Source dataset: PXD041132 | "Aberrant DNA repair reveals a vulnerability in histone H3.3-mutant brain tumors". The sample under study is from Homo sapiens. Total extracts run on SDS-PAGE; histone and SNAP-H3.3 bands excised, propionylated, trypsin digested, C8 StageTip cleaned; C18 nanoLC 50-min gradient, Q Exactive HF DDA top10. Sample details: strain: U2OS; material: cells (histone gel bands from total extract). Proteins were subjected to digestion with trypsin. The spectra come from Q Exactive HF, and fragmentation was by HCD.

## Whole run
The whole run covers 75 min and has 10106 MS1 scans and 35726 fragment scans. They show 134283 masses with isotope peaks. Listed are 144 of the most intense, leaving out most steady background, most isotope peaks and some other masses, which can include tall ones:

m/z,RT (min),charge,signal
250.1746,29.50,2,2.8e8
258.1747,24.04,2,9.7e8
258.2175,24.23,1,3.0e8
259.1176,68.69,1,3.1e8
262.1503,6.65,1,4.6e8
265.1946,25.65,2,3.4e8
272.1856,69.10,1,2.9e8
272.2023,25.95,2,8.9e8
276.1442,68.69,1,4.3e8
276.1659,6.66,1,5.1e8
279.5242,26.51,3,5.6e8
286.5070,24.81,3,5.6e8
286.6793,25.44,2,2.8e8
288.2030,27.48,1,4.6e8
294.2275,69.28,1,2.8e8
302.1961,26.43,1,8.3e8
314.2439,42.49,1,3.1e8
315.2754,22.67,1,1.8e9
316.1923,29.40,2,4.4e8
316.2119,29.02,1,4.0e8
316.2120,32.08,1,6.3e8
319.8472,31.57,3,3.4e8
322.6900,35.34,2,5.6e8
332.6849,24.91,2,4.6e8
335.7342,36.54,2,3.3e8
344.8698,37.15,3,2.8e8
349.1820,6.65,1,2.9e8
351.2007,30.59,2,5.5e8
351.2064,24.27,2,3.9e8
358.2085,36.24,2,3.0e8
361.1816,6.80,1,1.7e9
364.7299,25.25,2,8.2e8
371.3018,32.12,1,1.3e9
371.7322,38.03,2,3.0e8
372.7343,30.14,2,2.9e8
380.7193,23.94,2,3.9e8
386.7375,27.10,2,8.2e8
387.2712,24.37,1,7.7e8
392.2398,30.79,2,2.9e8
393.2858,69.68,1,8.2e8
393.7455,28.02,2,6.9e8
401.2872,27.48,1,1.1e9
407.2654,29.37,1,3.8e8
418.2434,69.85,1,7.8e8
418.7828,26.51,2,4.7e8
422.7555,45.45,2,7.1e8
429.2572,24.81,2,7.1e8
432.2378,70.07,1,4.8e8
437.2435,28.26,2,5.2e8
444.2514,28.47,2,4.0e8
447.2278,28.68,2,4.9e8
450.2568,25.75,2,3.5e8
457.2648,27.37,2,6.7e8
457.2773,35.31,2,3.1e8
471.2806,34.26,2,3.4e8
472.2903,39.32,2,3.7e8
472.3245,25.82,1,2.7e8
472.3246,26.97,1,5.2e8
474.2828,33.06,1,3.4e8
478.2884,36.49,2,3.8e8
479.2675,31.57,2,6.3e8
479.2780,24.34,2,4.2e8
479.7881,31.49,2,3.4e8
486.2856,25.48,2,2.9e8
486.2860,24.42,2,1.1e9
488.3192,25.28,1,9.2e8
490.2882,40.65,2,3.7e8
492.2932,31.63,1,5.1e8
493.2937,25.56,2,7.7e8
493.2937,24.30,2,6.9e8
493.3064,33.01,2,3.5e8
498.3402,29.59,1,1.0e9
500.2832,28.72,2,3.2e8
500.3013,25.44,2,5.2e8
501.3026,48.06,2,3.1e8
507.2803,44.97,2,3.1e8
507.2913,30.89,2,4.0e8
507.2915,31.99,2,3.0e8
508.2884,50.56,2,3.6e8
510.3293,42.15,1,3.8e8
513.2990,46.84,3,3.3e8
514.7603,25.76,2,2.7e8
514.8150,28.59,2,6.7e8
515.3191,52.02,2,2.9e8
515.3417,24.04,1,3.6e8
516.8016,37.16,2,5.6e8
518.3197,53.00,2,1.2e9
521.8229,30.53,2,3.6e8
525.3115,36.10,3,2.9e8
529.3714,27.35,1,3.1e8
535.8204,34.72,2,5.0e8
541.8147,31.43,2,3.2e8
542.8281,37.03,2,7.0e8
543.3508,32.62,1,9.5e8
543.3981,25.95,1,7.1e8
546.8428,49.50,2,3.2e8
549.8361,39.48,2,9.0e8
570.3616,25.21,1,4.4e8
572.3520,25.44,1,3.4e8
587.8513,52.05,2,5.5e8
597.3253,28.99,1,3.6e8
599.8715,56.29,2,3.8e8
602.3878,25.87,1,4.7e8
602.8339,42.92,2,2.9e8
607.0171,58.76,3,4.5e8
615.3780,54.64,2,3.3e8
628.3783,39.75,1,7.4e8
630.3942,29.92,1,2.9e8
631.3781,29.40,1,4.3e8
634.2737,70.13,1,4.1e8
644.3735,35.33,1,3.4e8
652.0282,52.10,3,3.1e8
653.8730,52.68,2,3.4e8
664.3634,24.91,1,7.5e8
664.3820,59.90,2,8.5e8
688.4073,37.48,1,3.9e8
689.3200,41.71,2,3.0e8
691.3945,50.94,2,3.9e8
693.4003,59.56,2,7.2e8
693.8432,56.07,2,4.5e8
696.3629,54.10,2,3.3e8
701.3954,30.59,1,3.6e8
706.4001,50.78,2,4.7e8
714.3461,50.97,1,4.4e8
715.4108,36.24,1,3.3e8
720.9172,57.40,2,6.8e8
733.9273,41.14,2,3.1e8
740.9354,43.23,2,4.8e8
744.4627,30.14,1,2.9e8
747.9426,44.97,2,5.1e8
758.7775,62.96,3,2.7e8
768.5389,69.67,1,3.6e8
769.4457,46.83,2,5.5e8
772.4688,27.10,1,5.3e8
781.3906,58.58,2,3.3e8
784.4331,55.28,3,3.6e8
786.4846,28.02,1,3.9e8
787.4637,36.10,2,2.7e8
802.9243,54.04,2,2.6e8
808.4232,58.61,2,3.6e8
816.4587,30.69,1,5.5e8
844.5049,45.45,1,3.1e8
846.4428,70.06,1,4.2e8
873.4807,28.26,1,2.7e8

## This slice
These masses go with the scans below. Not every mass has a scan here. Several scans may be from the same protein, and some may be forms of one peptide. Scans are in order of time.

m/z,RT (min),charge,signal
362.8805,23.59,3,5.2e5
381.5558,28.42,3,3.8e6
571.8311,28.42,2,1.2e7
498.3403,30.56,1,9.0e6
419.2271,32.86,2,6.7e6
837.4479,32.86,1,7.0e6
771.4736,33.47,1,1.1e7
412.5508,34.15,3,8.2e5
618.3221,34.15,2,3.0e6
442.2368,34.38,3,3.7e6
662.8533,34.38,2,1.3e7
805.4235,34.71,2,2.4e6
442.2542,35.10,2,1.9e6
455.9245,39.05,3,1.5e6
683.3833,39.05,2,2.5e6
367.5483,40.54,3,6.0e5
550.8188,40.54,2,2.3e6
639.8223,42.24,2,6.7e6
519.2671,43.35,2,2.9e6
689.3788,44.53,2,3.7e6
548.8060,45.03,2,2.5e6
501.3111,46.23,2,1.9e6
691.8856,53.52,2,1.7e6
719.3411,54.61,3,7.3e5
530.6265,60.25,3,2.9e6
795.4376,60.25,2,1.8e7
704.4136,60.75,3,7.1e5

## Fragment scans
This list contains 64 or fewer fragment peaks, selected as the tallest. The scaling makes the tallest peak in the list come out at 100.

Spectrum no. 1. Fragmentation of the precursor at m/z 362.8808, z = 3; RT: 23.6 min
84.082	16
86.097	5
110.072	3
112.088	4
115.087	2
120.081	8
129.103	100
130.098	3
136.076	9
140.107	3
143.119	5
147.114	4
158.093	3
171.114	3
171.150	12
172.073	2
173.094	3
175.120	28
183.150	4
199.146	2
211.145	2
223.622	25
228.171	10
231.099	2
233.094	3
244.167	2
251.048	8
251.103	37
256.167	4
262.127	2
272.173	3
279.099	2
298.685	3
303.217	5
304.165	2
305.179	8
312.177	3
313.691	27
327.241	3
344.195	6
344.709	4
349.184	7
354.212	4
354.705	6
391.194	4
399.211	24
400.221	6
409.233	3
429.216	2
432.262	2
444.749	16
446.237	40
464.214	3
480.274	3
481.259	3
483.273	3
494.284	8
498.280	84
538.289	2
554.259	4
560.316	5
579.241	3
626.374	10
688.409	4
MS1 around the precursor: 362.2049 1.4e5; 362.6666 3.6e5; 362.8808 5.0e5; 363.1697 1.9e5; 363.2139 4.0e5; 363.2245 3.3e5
Identified fragments: y1 (175.120); y2 (303.217); y3 (432.262); y4 (560.316); y5 (688.409); y5^2 (344.709); y6^2 (409.233); y7^2 (444.749); y8^2 (494.284); b2 (199.146); y1-NH3 (158.093); y6-H2O^2 (400.221); a2 (171.150); immonium K-NH3 (84.082); immonium R-NH3 (112.088)
Candidate peptides: {"VVAEKQEKR": "almost certain"}
Source protein: Putative RNA-binding protein Luc7-like 2 (LUC7L2, Q9Y383)

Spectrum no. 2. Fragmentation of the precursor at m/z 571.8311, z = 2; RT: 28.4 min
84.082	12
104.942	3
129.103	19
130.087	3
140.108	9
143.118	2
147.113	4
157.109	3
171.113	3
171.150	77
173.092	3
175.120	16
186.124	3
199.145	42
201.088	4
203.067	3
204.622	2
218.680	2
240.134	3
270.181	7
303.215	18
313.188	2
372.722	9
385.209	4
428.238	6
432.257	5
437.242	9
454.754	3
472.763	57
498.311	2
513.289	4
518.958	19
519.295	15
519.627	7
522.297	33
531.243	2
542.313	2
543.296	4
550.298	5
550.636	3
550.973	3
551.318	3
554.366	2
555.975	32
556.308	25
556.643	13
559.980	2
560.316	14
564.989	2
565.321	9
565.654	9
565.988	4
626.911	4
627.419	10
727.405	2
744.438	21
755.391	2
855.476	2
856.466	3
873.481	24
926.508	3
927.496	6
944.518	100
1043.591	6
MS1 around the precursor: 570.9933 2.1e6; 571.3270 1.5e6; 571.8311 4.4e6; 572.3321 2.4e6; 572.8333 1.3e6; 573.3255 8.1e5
Relative to scan 1, this peptide measures about 56.03 Da heavier. The peaks in common include that scan's b2, y1, y2, y3 and y4. Shifted by that mass, divided by the ion's charge: that scan's y5 to 744.438, y5^2 to 372.722, y6^2 to 437.242, y7^2 to 472.763, y8^2 to 522.297.
Identified fragments: y1 (175.120); y2 (303.215); y3 (432.257); y4 (560.316); y5 (744.438); y5^2 (372.722); y6 (873.481); y6^2 (437.242); y7 (944.518); y7^2 (472.763); y8 (1043.591); y8^2 (522.297); b2 (199.145); b3 (270.181); y1-H2O (157.109); y4-NH3 (543.296); y5-NH3 (727.405); y6-H2O (855.476); y6-H2O^2 (428.238); y7-H2O (926.508); y7-NH3 (927.496); y8-H2O^2 (513.289); a2 (171.150); internal VA-CO (143.118); internal VA (171.113); internal AE-CO (173.092); internal AE (201.088); internal K(+56.03)Q (313.188); internal AEK(+56.03) (385.209); immonium K-NH3 (84.082)
Candidate peptides: {"VVAEK(+56.03)QEKR": "highly likely"}
Source protein: Putative RNA-binding protein Luc7-like 2 (LUC7L2, Q9Y383)

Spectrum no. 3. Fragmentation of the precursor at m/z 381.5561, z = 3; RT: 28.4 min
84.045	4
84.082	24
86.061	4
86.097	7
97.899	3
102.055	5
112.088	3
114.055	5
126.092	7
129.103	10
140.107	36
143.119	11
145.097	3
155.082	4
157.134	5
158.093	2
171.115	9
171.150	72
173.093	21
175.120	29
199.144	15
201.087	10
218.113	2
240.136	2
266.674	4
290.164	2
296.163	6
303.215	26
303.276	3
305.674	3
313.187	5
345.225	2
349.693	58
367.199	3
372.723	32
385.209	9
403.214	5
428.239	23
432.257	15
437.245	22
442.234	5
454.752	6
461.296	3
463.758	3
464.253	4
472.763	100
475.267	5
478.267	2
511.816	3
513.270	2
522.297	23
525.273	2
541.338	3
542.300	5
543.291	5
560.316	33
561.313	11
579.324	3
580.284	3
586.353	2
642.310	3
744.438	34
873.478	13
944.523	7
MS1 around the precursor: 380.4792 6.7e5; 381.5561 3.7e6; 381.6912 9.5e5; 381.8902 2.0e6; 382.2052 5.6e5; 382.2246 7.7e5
The same neutral mass as scan 2, at another charge and at about the same time. Shared peaks include that scan's y4, y5, y5^2, y6, y6^2, y7, y7^2 and y8^2.
Identified fragments: y1 (175.120); y2 (303.215); y3 (432.257); y4 (560.316); y5 (744.438); y5^2 (372.723); y6 (873.478); y6^2 (437.245); y7 (944.523); y7^2 (472.763); y8^2 (522.297); b2 (199.144); y1-NH3 (158.093); y4-NH3 (543.291); y6-H2O^2 (428.239); y7-H2O^2 (463.758); y7-NH3^2 (464.253); a2 (171.150); internal VA-CO (143.119); internal VA (171.115); internal AE-CO (173.093); internal AE (201.087); internal K(+56.03)Q (313.187); internal AEK(+56.03)-H2O (367.199); internal AEK(+56.03) (385.209); internal EK(+56.03)Q (442.234); internal AEK(+56.03)Q (513.270); immonium E-H2O (84.045); immonium K-NH3 (84.082); immonium E (102.055); immonium R-NH3 (112.088)
Candidate peptides: {"VVAEK(+56.03)QEKR": "highly likely"}
Source protein: Putative RNA-binding protein Luc7-like 2 (LUC7L2, Q9Y383)

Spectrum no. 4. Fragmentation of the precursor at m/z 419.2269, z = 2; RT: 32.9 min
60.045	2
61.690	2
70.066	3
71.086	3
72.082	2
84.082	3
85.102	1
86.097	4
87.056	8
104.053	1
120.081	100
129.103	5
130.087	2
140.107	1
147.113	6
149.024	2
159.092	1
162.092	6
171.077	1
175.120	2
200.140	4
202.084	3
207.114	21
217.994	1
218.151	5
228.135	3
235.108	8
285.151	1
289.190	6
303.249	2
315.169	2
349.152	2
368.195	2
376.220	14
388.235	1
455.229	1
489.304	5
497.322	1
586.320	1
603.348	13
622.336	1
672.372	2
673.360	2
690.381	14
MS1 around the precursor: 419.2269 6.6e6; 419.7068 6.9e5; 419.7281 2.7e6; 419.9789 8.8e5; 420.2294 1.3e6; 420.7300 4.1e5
Identified fragments: y1 (147.113); y2 (218.151); y3 (289.190); y4 (376.220); y5 (489.304); y6 (603.348); y7 (690.381); b2 (235.108); b3 (349.152); y1-H2O (129.103); y1-NH3 (130.087); y2-H2O (200.140); y6-NH3 (586.320); y7-H2O (672.372); a2 (207.114); internal SN (202.084); internal NI (228.135); internal SNI (315.169); immonium S (60.045); immonium K-NH3 (84.082); immonium L/I (86.097); immonium N (87.056); immonium F (120.081)
Candidate peptides: {"FSNISAAK": "almost certain"}
Source protein: T-complex protein 1 subunit delta (CCT4, P50991) (or a close relative)

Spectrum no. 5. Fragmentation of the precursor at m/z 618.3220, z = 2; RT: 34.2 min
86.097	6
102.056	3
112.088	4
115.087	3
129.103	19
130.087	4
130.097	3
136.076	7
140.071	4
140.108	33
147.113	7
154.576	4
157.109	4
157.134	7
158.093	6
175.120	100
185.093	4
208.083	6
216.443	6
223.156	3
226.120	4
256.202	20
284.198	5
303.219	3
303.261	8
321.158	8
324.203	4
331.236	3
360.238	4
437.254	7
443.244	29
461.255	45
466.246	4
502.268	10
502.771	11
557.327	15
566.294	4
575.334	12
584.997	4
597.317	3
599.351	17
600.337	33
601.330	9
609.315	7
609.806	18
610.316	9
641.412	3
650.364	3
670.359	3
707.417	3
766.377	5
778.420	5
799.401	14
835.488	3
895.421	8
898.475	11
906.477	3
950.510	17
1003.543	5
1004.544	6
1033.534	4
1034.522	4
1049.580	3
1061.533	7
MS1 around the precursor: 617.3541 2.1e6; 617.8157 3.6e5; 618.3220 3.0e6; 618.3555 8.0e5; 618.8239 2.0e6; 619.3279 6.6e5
Identified fragments: y1 (175.120); y3 (437.254); y4 (566.294); y6 (766.377); y7 (895.421); b5 (670.359); b6 (799.401); b7 (898.475); b8 (1061.533); y1-H2O (157.109); y1-NH3 (158.093); y2-NH3 (321.158); b2-NH3 (324.203); a1 (157.134); a8 (1033.534); parent-H2O^2 (609.315); parent-NH3^2 (609.806); immonium E (102.056); immonium R-NH3 (112.088); immonium Y (136.076)
Candidate peptides: {"K(+56.03)REAEEVYR": "highly likely"}
Source protein: Putative RNA-binding protein Luc7-like 2 (LUC7L2, Q9Y383)

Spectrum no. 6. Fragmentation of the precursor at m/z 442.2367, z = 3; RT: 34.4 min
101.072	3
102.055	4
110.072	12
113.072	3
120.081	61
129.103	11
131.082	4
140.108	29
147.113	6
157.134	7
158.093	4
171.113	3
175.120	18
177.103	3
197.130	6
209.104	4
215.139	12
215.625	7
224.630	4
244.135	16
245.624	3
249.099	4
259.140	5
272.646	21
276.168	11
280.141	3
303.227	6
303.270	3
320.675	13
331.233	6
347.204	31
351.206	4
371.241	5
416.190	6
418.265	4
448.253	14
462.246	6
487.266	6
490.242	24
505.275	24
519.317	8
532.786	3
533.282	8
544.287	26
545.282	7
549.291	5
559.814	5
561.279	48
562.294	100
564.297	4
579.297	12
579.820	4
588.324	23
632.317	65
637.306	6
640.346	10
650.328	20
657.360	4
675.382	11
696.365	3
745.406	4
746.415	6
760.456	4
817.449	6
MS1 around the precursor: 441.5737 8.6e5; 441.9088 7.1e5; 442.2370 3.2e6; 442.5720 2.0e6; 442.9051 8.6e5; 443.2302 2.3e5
Identified fragments: y1 (175.120); y2 (276.168); y3 (347.204); y4 (448.253); y4^2 (224.630); y5 (505.275); y6 (562.294); y7 (675.382); y8 (746.415); y9 (817.449); b6 (650.328); y1-NH3 (158.093); y2-NH3 (259.140); y4-H2O^2 (215.625); y5-H2O (487.266); y5-H2O^2 (244.135); y6-H2O (544.287); y6-H2O^2 (272.646); y11-H2O^2 (532.786); y11-NH3^2 (533.282); b4-H2O (490.242); b4-H2O^2 (245.624); b5-H2O (561.279); b6-H2O (632.317); b7-H2O (745.406); a1 (102.055); a2 (215.139); internal LG (171.113); internal HA (209.104); internal HAA (280.141); immonium Q (101.072); immonium H (110.072)
Candidate peptides: {"ELQHAALGGTATR": "almost certain"}
Source protein: Secretory carrier-associated membrane protein 3 (SCAMP3, O14828)

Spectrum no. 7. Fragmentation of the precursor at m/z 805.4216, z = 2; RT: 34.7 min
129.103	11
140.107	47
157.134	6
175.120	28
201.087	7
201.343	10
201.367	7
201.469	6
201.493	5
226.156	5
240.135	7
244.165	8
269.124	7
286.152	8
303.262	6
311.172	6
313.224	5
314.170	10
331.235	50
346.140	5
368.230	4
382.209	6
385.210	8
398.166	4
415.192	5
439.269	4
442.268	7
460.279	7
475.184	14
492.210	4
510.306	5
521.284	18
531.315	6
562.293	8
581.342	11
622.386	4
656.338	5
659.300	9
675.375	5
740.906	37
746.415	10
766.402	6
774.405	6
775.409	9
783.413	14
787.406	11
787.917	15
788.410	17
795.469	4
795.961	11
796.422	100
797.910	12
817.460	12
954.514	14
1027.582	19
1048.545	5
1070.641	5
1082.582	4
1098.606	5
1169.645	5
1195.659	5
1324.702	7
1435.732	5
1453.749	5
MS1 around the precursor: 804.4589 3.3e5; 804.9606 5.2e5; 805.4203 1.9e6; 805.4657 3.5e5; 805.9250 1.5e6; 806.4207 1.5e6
Against scan 6, this peptide measures about 285.14 Da heavier. The peaks in common include scan 6's y1, y6, y7, y8 and y9.
Identified fragments: y1 (175.120); y6 (562.293); y7 (675.375); y8 (746.415); y9 (817.460); y10 (954.514); y11 (1082.582); y12 (1195.659); y13 (1324.702); y14^2 (740.906); b2 (286.152); b3 (415.192); b5 (656.338); b9 (1048.545); b14 (1435.732); b2-NH3 (269.124); b3-NH3 (398.166); parent-H2O^2 (796.422)
Candidate peptides: {"ERELQHAALGGTATR": "almost certain"}
Source protein: Secretory carrier-associated membrane protein 3 (SCAMP3, O14828)

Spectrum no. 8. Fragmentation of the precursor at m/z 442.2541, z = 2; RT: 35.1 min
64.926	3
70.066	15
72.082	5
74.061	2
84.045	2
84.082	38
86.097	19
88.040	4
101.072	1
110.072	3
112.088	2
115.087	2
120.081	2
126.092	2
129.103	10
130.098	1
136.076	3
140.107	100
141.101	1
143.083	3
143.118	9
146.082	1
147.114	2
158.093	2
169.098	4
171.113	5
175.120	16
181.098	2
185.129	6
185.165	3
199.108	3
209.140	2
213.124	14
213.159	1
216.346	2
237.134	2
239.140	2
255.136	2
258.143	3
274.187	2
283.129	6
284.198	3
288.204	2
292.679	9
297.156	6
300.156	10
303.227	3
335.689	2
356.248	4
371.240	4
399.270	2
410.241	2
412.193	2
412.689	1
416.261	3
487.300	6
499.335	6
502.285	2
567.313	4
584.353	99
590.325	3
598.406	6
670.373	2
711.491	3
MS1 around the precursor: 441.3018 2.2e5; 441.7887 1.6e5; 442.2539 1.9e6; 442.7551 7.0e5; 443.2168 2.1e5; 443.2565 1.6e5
Identified fragments: y1 (175.120); y2 (288.204); y3 (416.261); y4 (487.300); y5 (584.353); y5^2 (292.679); b2 (300.156); y1-NH3 (158.093); b2-NH3 (283.129); a1 (88.040); internal PAQ (297.156); internal PAQI (410.241); immonium P (70.066); immonium Q-NH3 (84.045); immonium L/I (86.097); immonium Q (101.072); immonium R-NH3 (112.088)
Candidate peptides: {"DK(+56.03)PAQIR": "highly likely"}
Source protein: T-complex protein 1 subunit delta (CCT4, P50991)

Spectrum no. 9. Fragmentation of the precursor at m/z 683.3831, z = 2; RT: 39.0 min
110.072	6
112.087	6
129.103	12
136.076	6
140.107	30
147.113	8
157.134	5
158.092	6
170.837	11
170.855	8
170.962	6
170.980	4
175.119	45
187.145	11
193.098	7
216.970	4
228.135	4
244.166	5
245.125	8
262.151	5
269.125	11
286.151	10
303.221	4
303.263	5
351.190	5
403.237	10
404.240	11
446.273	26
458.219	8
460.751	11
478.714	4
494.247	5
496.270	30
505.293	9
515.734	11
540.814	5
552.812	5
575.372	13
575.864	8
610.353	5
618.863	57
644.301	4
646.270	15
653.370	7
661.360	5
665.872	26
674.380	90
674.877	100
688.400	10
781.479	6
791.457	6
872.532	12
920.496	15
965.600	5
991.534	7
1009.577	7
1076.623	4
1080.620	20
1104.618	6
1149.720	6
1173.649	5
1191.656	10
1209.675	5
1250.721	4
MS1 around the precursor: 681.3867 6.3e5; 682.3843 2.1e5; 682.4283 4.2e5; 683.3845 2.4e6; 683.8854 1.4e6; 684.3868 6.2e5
Identified fragments: y1 (175.119); y2 (262.151); y4 (446.273); y6 (688.400); y8 (1009.577); y8^2 (505.293); y9 (1080.620); y9^2 (540.814); y10^2 (618.863); b2 (286.151); b4 (494.247); b6 (791.457); b7 (920.496); b7^2 (460.751); b8 (991.534); b8^2 (496.270); b9 (1104.618); b9^2 (552.812); b10 (1191.656); y1-NH3 (158.092); y2-NH3 (245.125); y10-NH3^2 (610.353); b2-NH3 (269.125); b10-H2O (1173.649); a9 (1076.623); parent-H2O^2 (674.380); parent-NH3^2 (674.877); immonium H (110.072); immonium R-NH3 (112.087)
Candidate peptides: {"ERAHK(+56.03)LEAISR": "highly likely"}
Source protein: Cyclin-Y (CCNY, Q8ND76)

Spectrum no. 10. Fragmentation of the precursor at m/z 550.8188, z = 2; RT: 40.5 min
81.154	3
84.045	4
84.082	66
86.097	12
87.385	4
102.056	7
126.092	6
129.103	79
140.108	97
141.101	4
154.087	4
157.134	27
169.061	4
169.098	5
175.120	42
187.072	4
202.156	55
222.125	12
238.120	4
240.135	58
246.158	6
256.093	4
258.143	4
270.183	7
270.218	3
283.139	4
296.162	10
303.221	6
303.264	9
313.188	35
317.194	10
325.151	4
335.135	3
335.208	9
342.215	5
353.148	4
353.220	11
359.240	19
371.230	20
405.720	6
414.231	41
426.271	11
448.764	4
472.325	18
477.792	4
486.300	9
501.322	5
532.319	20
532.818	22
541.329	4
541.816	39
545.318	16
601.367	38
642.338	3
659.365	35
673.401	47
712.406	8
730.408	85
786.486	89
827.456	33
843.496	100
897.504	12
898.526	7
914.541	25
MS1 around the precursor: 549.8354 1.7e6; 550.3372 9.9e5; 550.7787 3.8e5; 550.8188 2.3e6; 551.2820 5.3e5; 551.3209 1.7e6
Identified fragments: y1 (175.120); y2 (359.240); y3 (472.325); y4 (601.367); y5 (730.408); y6 (843.496); y7^2 (486.300); b2 (258.143); b3 (371.230); y2-NH3 (342.215); y5-H2O (712.406); y7-NH3^2 (477.792); b2-H2O (240.135); b3-H2O (353.220); a1 (102.056); parent-H2O^2 (541.816); immonium E-H2O (84.045); immonium K-NH3 (84.082); immonium L/I (86.097)
Candidate peptides: {"EKLEELK(+56.03)R": "highly likely"}
Source protein: Putative RNA-binding protein Luc7-like 2 (LUC7L2, Q9Y383)

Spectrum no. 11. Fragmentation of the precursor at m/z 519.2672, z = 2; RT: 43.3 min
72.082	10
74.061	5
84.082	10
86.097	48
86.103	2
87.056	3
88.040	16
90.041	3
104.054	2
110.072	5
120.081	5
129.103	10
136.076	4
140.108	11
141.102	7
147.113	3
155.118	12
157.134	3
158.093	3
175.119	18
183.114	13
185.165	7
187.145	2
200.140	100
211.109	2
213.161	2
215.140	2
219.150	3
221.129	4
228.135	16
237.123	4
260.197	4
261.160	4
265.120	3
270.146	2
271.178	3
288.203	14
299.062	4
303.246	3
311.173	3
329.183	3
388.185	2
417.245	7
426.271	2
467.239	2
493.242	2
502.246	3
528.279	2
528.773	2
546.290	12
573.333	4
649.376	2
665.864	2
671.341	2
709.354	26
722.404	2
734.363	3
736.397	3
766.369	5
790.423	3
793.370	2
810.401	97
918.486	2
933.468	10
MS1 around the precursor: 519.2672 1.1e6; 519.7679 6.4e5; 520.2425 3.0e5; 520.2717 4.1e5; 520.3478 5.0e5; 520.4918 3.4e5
Identified fragments: y1 (175.119); y2 (288.203); y3 (417.245); y4 (546.290); y5 (709.354); y6 (810.401); b2 (228.135); b3 (329.183); y1-NH3 (158.093); y2-NH3 (271.178); y4-H2O (528.279); y6-NH3 (793.370); b2-NH3 (211.109); b3-H2O (311.173); a1 (87.056); a2 (200.140); internal IT-CO (187.145); internal IT (215.140); internal TY-CO (237.123); internal TY (265.120); immonium T (74.061); immonium L/I (86.097); immonium Y (136.076)
Candidate peptides: {"NITYEELR": "almost certain"}
Source protein: OCIA domain-containing protein 1 (OCIAD1, Q9NX40)

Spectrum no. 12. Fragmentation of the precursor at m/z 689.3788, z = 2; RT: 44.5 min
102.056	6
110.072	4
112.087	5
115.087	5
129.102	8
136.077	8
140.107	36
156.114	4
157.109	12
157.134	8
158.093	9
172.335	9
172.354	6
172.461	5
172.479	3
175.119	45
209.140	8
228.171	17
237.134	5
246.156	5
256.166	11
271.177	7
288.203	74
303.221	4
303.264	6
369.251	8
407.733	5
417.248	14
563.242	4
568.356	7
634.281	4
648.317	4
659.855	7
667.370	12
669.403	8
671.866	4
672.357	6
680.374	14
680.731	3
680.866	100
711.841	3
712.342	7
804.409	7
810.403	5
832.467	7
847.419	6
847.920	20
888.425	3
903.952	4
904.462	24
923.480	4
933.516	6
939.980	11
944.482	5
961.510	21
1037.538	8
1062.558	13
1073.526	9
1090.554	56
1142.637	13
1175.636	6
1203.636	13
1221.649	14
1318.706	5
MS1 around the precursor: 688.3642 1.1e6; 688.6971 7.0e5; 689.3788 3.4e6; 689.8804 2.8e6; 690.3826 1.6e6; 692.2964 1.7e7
Compared with scan 11, this peptide measures about 340.22 Da heavier. Shared peaks include that scan's y1, y2, y3 and y6. Moved by the same mass: that scan's b2 to 568.356 (b4 here), b3 to 669.403 (b5 here).
Identified fragments: y1 (175.119); y2 (288.203); y3 (417.248); y6 (810.403); y7 (923.480); y8 (1037.538); y9 (1221.649); b4 (568.356); b5 (669.403); b6 (832.467); b7 (961.510); b8 (1090.554); b9 (1203.636); y1-H2O (157.109); y1-NH3 (158.093); y2-NH3 (271.177); b6-H2O^2 (407.733); b7-NH3 (944.482); b8-NH3 (1073.526); a7 (933.516); a8 (1062.558); a9 (1175.636); parent-H2O^2 (680.374); parent-NH3^2 (680.866); immonium E (102.056); immonium R-NH3 (112.087); immonium Y (136.077)
Candidate peptides: {"RK(+56.03)NITYEELR": "highly likely"}
Source protein: OCIA domain-containing protein 1 (OCIAD1, Q9NX40)

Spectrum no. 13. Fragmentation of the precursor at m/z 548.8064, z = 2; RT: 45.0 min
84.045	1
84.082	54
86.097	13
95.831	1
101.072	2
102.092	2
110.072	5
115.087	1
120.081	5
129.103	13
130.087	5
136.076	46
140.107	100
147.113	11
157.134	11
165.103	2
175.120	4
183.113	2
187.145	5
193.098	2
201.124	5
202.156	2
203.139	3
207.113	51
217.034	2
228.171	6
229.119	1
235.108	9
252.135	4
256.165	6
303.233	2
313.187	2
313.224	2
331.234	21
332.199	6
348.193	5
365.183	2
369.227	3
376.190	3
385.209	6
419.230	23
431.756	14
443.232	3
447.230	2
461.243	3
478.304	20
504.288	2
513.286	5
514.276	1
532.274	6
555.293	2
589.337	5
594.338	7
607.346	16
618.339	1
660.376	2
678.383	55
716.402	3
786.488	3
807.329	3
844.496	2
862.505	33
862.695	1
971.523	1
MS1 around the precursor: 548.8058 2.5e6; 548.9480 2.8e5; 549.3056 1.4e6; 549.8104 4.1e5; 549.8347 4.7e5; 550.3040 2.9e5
Identified fragments: y1 (147.113); y2 (331.234); y3 (478.304); y4 (607.346); y5 (678.383); y6 (862.505); y6^2 (431.756); y7^2 (513.286); b2 (235.108); b3 (419.230); y1-H2O (129.103); y1-NH3 (130.087); y2-H2O (313.224); y4-H2O (589.337); y5-H2O (660.376); y6-H2O (844.496); y7-H2O^2 (504.288); a2 (207.113); internal K(+56.03)A-CO (228.171); internal K(+56.03)A (256.165); internal FK(+56.03) (332.199); internal YK(+56.03) (348.193); internal K(+56.03)AE (385.209); internal EFK(+56.03)-H2O (443.232); internal EFK(+56.03) (461.243); internal K(+56.03)AEF (532.274); immonium E-H2O (84.045); immonium K-NH3 (84.082); immonium F (120.081); immonium Y (136.076)
Candidate peptides: {"AYK(+56.03)AEFK(+56.03)K": "highly likely"}
Source protein: Annexin A11 (ANXA11, P50995)

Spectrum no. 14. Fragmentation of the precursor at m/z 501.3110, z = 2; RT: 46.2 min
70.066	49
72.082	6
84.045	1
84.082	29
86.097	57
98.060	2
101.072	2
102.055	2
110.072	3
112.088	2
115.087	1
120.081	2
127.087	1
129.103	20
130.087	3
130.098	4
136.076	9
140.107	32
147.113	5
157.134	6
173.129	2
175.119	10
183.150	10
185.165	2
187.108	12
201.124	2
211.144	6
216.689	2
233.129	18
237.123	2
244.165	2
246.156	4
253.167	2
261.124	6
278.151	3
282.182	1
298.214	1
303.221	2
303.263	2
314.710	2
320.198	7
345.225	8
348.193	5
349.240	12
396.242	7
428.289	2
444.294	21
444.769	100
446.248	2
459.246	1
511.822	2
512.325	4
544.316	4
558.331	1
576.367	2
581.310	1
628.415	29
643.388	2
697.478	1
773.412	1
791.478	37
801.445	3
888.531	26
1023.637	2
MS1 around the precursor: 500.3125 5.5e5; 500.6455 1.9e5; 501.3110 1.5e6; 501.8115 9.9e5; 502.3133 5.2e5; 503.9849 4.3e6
Identified fragments: y1 (175.119); y2 (246.156); y3 (345.225); y4 (444.294); y5 (628.415); y5^2 (314.710); y6 (791.478); y6^2 (396.242); y7 (888.531); y7^2 (444.769); b2 (211.144); b4 (558.331); b5-H2O^2 (320.198); a2 (183.150); internal PY-CO (233.129); internal PY (261.124); internal YK(+56.03) (348.193); internal PYK(+56.03)V (544.316); immonium P (70.066); immonium V (72.082); immonium L/I (86.097); immonium R-NH3 (112.088); immonium Y (136.076)
Candidate peptides: {"IPYK(+56.03)VVAR": "highly likely"}
Source protein: UDP-glucose 4-epimerase (GALE, Q14376)

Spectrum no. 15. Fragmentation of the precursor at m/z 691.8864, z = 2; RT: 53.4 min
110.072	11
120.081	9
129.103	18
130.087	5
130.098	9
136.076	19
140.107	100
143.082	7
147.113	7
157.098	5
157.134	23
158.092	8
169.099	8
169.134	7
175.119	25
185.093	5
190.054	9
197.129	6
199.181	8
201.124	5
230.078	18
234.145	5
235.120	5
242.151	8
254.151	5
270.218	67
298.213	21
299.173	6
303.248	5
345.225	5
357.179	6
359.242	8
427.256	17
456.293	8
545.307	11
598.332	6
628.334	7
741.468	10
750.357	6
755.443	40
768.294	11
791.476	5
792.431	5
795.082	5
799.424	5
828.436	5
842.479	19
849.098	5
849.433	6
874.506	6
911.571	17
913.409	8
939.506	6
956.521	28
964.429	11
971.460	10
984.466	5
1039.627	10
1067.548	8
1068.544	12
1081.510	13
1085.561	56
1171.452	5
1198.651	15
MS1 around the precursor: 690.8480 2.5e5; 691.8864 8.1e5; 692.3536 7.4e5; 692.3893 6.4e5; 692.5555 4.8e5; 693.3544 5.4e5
Identified fragments: y1 (175.119); y3 (359.242); y5 (545.307); y7 (755.443); y8 (842.479); y9 (956.521); y10 (1085.561); y11 (1198.651); b2 (298.213); b3 (427.256); b5 (628.334); y1-NH3 (158.092); y9-NH3 (939.506); y10-H2O (1067.548); y10-NH3 (1068.544); a1 (157.134); a2 (270.218); internal SP-CO (157.098); internal SP (185.093); internal LEN (357.179)
Candidate peptides: {"K(+56.03)LENSPLGEALR": "highly likely"}
Source protein: OCIA domain-containing protein 1 (OCIAD1, Q9NX40)

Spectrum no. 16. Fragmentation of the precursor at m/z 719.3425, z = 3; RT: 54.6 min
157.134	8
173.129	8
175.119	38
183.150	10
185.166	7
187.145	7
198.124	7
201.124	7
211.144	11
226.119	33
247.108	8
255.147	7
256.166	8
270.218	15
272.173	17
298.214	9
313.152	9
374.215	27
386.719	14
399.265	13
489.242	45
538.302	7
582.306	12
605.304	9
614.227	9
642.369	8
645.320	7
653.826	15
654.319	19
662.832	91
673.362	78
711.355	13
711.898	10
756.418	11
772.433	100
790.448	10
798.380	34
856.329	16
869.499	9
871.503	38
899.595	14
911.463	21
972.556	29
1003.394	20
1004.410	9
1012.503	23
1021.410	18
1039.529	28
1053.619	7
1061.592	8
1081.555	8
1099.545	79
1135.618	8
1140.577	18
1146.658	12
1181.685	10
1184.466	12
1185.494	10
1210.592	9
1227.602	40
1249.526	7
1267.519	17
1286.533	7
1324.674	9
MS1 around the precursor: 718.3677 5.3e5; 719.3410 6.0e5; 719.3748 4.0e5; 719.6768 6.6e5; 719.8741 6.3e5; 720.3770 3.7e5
Identified fragments: y1 (175.119); y3 (374.215); y4 (489.242); y5 (673.362); y6 (772.433); y6^2 (386.719); y7 (871.503); y8 (972.556); y9 (1135.618); b5 (614.227); b8 (1021.410); b9 (1184.466); b7-H2O (856.329); b8-H2O (1003.394); b10-H2O (1267.519)
Candidate peptides: {"EAM(+15.99)EHPYFYTVVK(+56.03)DQAR": "highly likely"}
Source protein: Casein kinase II subunit alpha (CSNK2A1, P68400) (or a close relative)

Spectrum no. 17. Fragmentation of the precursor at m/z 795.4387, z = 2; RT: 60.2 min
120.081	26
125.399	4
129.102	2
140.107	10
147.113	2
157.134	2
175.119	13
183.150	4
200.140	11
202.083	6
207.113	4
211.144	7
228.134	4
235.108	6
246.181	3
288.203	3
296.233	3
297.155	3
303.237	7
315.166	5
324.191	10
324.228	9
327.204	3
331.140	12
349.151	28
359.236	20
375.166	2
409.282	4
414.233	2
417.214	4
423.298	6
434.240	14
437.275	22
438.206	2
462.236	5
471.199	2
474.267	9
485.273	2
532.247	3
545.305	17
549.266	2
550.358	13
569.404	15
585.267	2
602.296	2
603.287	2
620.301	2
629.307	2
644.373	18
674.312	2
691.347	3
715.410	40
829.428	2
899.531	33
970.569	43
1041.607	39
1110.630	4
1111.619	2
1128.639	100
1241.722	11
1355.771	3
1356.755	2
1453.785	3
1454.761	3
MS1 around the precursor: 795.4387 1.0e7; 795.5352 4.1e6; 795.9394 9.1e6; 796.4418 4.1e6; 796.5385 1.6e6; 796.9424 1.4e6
Against scan 4, this peptide measures about 752.42 Da heavier. Shared peaks include scan 4's b2 and b3. Shifted by that mass: that scan's y1 to 899.531 (y8 here), y2 to 970.569 (y9 here), y3 to 1041.607 (y10 here), y4 to 1128.639 (y11 here), y5 to 1241.722 (y12 here).
Identified fragments: y1 (175.119); y2 (288.203); y3 (359.236); y4 (474.267); y5 (545.305); y6 (644.373); y7 (715.410); y8 (899.531); y9 (970.569); y10 (1041.607); y11 (1128.639); y12 (1241.722); y13 (1355.771); b2 (235.108); b3 (349.151); b4 (462.236); b5 (549.266); b6 (620.301); b7 (691.347); y11-H2O (1110.630); y11-NH3 (1111.619); b3-H2O (331.140); b6-H2O (602.296); b7-NH3 (674.312); a2 (207.113); a4 (434.240); internal NI-CO (200.140); internal SN (202.083); internal NI (228.134); internal SNI-H2O (297.155); internal SNI (315.166); internal AAK(+56.03) (327.204); internal SAAK(+56.03) (414.233); immonium F (120.081)
Candidate peptides: {"FSNISAAK(+56.03)AVADAIR": "highly likely"}
Source protein: T-complex protein 1 subunit delta (CCT4, P50991)

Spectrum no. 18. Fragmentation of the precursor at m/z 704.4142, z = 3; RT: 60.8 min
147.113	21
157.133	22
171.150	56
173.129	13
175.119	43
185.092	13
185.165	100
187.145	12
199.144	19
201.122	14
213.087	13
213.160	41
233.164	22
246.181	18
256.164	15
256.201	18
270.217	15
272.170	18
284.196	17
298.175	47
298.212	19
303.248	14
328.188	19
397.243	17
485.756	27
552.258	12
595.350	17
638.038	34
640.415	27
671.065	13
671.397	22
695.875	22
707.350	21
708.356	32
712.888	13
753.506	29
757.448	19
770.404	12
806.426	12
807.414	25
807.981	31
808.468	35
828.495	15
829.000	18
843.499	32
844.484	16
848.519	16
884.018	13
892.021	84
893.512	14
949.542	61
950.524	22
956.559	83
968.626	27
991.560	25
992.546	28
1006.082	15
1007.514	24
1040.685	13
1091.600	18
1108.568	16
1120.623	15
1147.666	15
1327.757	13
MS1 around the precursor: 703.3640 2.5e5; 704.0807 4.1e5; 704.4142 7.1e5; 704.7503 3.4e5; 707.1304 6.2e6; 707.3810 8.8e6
Identified fragments: y1 (147.113); y2 (246.181); y8 (1040.685); y11^2 (671.397); y13^2 (757.448); y14^2 (807.981); y15^2 (843.499); y16^2 (892.021); y17^2 (949.542); y18^2 (1006.082); b2 (213.160); b3 (328.188); a2 (185.165)
Candidate peptides: {"VIDPATATSVDLRDIK(+56.03)IVK isolated at M+1": "highly likely"}
Source protein: T-complex protein 1 subunit delta (CCT4, P50991)

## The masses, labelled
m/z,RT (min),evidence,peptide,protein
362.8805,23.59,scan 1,VVAEKQEKR,LUC7L2
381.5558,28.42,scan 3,VVAEK(+56.03)QEKR,LUC7L2
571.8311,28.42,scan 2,VVAEK(+56.03)QEKR,LUC7L2
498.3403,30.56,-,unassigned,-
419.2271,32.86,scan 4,FSNISAAK,CCT4 (or a close relative)
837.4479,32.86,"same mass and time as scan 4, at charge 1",FSNISAAK,CCT4 (or a close relative)
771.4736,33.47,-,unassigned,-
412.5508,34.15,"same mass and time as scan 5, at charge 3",K(+56.03)REAEEVYR,LUC7L2
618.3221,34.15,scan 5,K(+56.03)REAEEVYR,LUC7L2
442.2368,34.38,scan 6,ELQHAALGGTATR,SCAMP3
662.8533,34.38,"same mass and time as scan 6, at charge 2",ELQHAALGGTATR,SCAMP3
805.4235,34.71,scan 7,ERELQHAALGGTATR,SCAMP3
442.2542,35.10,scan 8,DK(+56.03)PAQIR,CCT4
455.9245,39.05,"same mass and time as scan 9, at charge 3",ERAHK(+56.03)LEAISR,CCNY
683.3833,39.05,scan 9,ERAHK(+56.03)LEAISR,CCNY
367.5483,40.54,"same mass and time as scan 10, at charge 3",EKLEELK(+56.03)R,LUC7L2
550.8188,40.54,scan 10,EKLEELK(+56.03)R,LUC7L2
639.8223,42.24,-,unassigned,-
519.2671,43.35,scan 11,NITYEELR,OCIAD1
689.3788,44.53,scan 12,RK(+56.03)NITYEELR,OCIAD1
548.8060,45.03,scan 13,AYK(+56.03)AEFK(+56.03)K,ANXA11
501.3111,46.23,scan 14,IPYK(+56.03)VVAR,GALE
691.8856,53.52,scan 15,K(+56.03)LENSPLGEALR,OCIAD1
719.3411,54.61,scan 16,EAM(+15.99)EHPYFYTVVK(+56.03)DQAR,CSNK2A1 (or a close relative)
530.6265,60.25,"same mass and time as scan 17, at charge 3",FSNISAAK(+56.03)AVADAIR,CCT4
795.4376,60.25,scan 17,FSNISAAK(+56.03)AVADAIR,CCT4
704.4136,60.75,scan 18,VIDPATATSVDLRDIK(+56.03)IVK isolated at M+1,CCT4

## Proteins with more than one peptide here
- Scans 1, 2, 3, 5 and 10: 3 peptides of Putative RNA-binding protein Luc7-like 2 (LUC7L2, Q9Y383). These scans cover residues 166-174 and 223-239 of its 392 residues.
- Scans 4, 8, 17 and 18: 4 peptides of T-complex protein 1 subunit delta (CCT4, P50991). These scans cover residues 28-49 and 194-212 of its 539 residues. 1 of the peptides could also come from a close relative.
- Scans 6 and 7: 2 peptides of Secretory carrier-associated membrane protein 3 (SCAMP3, O14828). These scans cover residues 117-131 of its 347 residues.
- Scans 11, 12 and 15: 3 peptides of OCIA domain-containing protein 1 (OCIAD1, Q9NX40). These scans cover residues 104-115 and 194-203 of its 245 residues.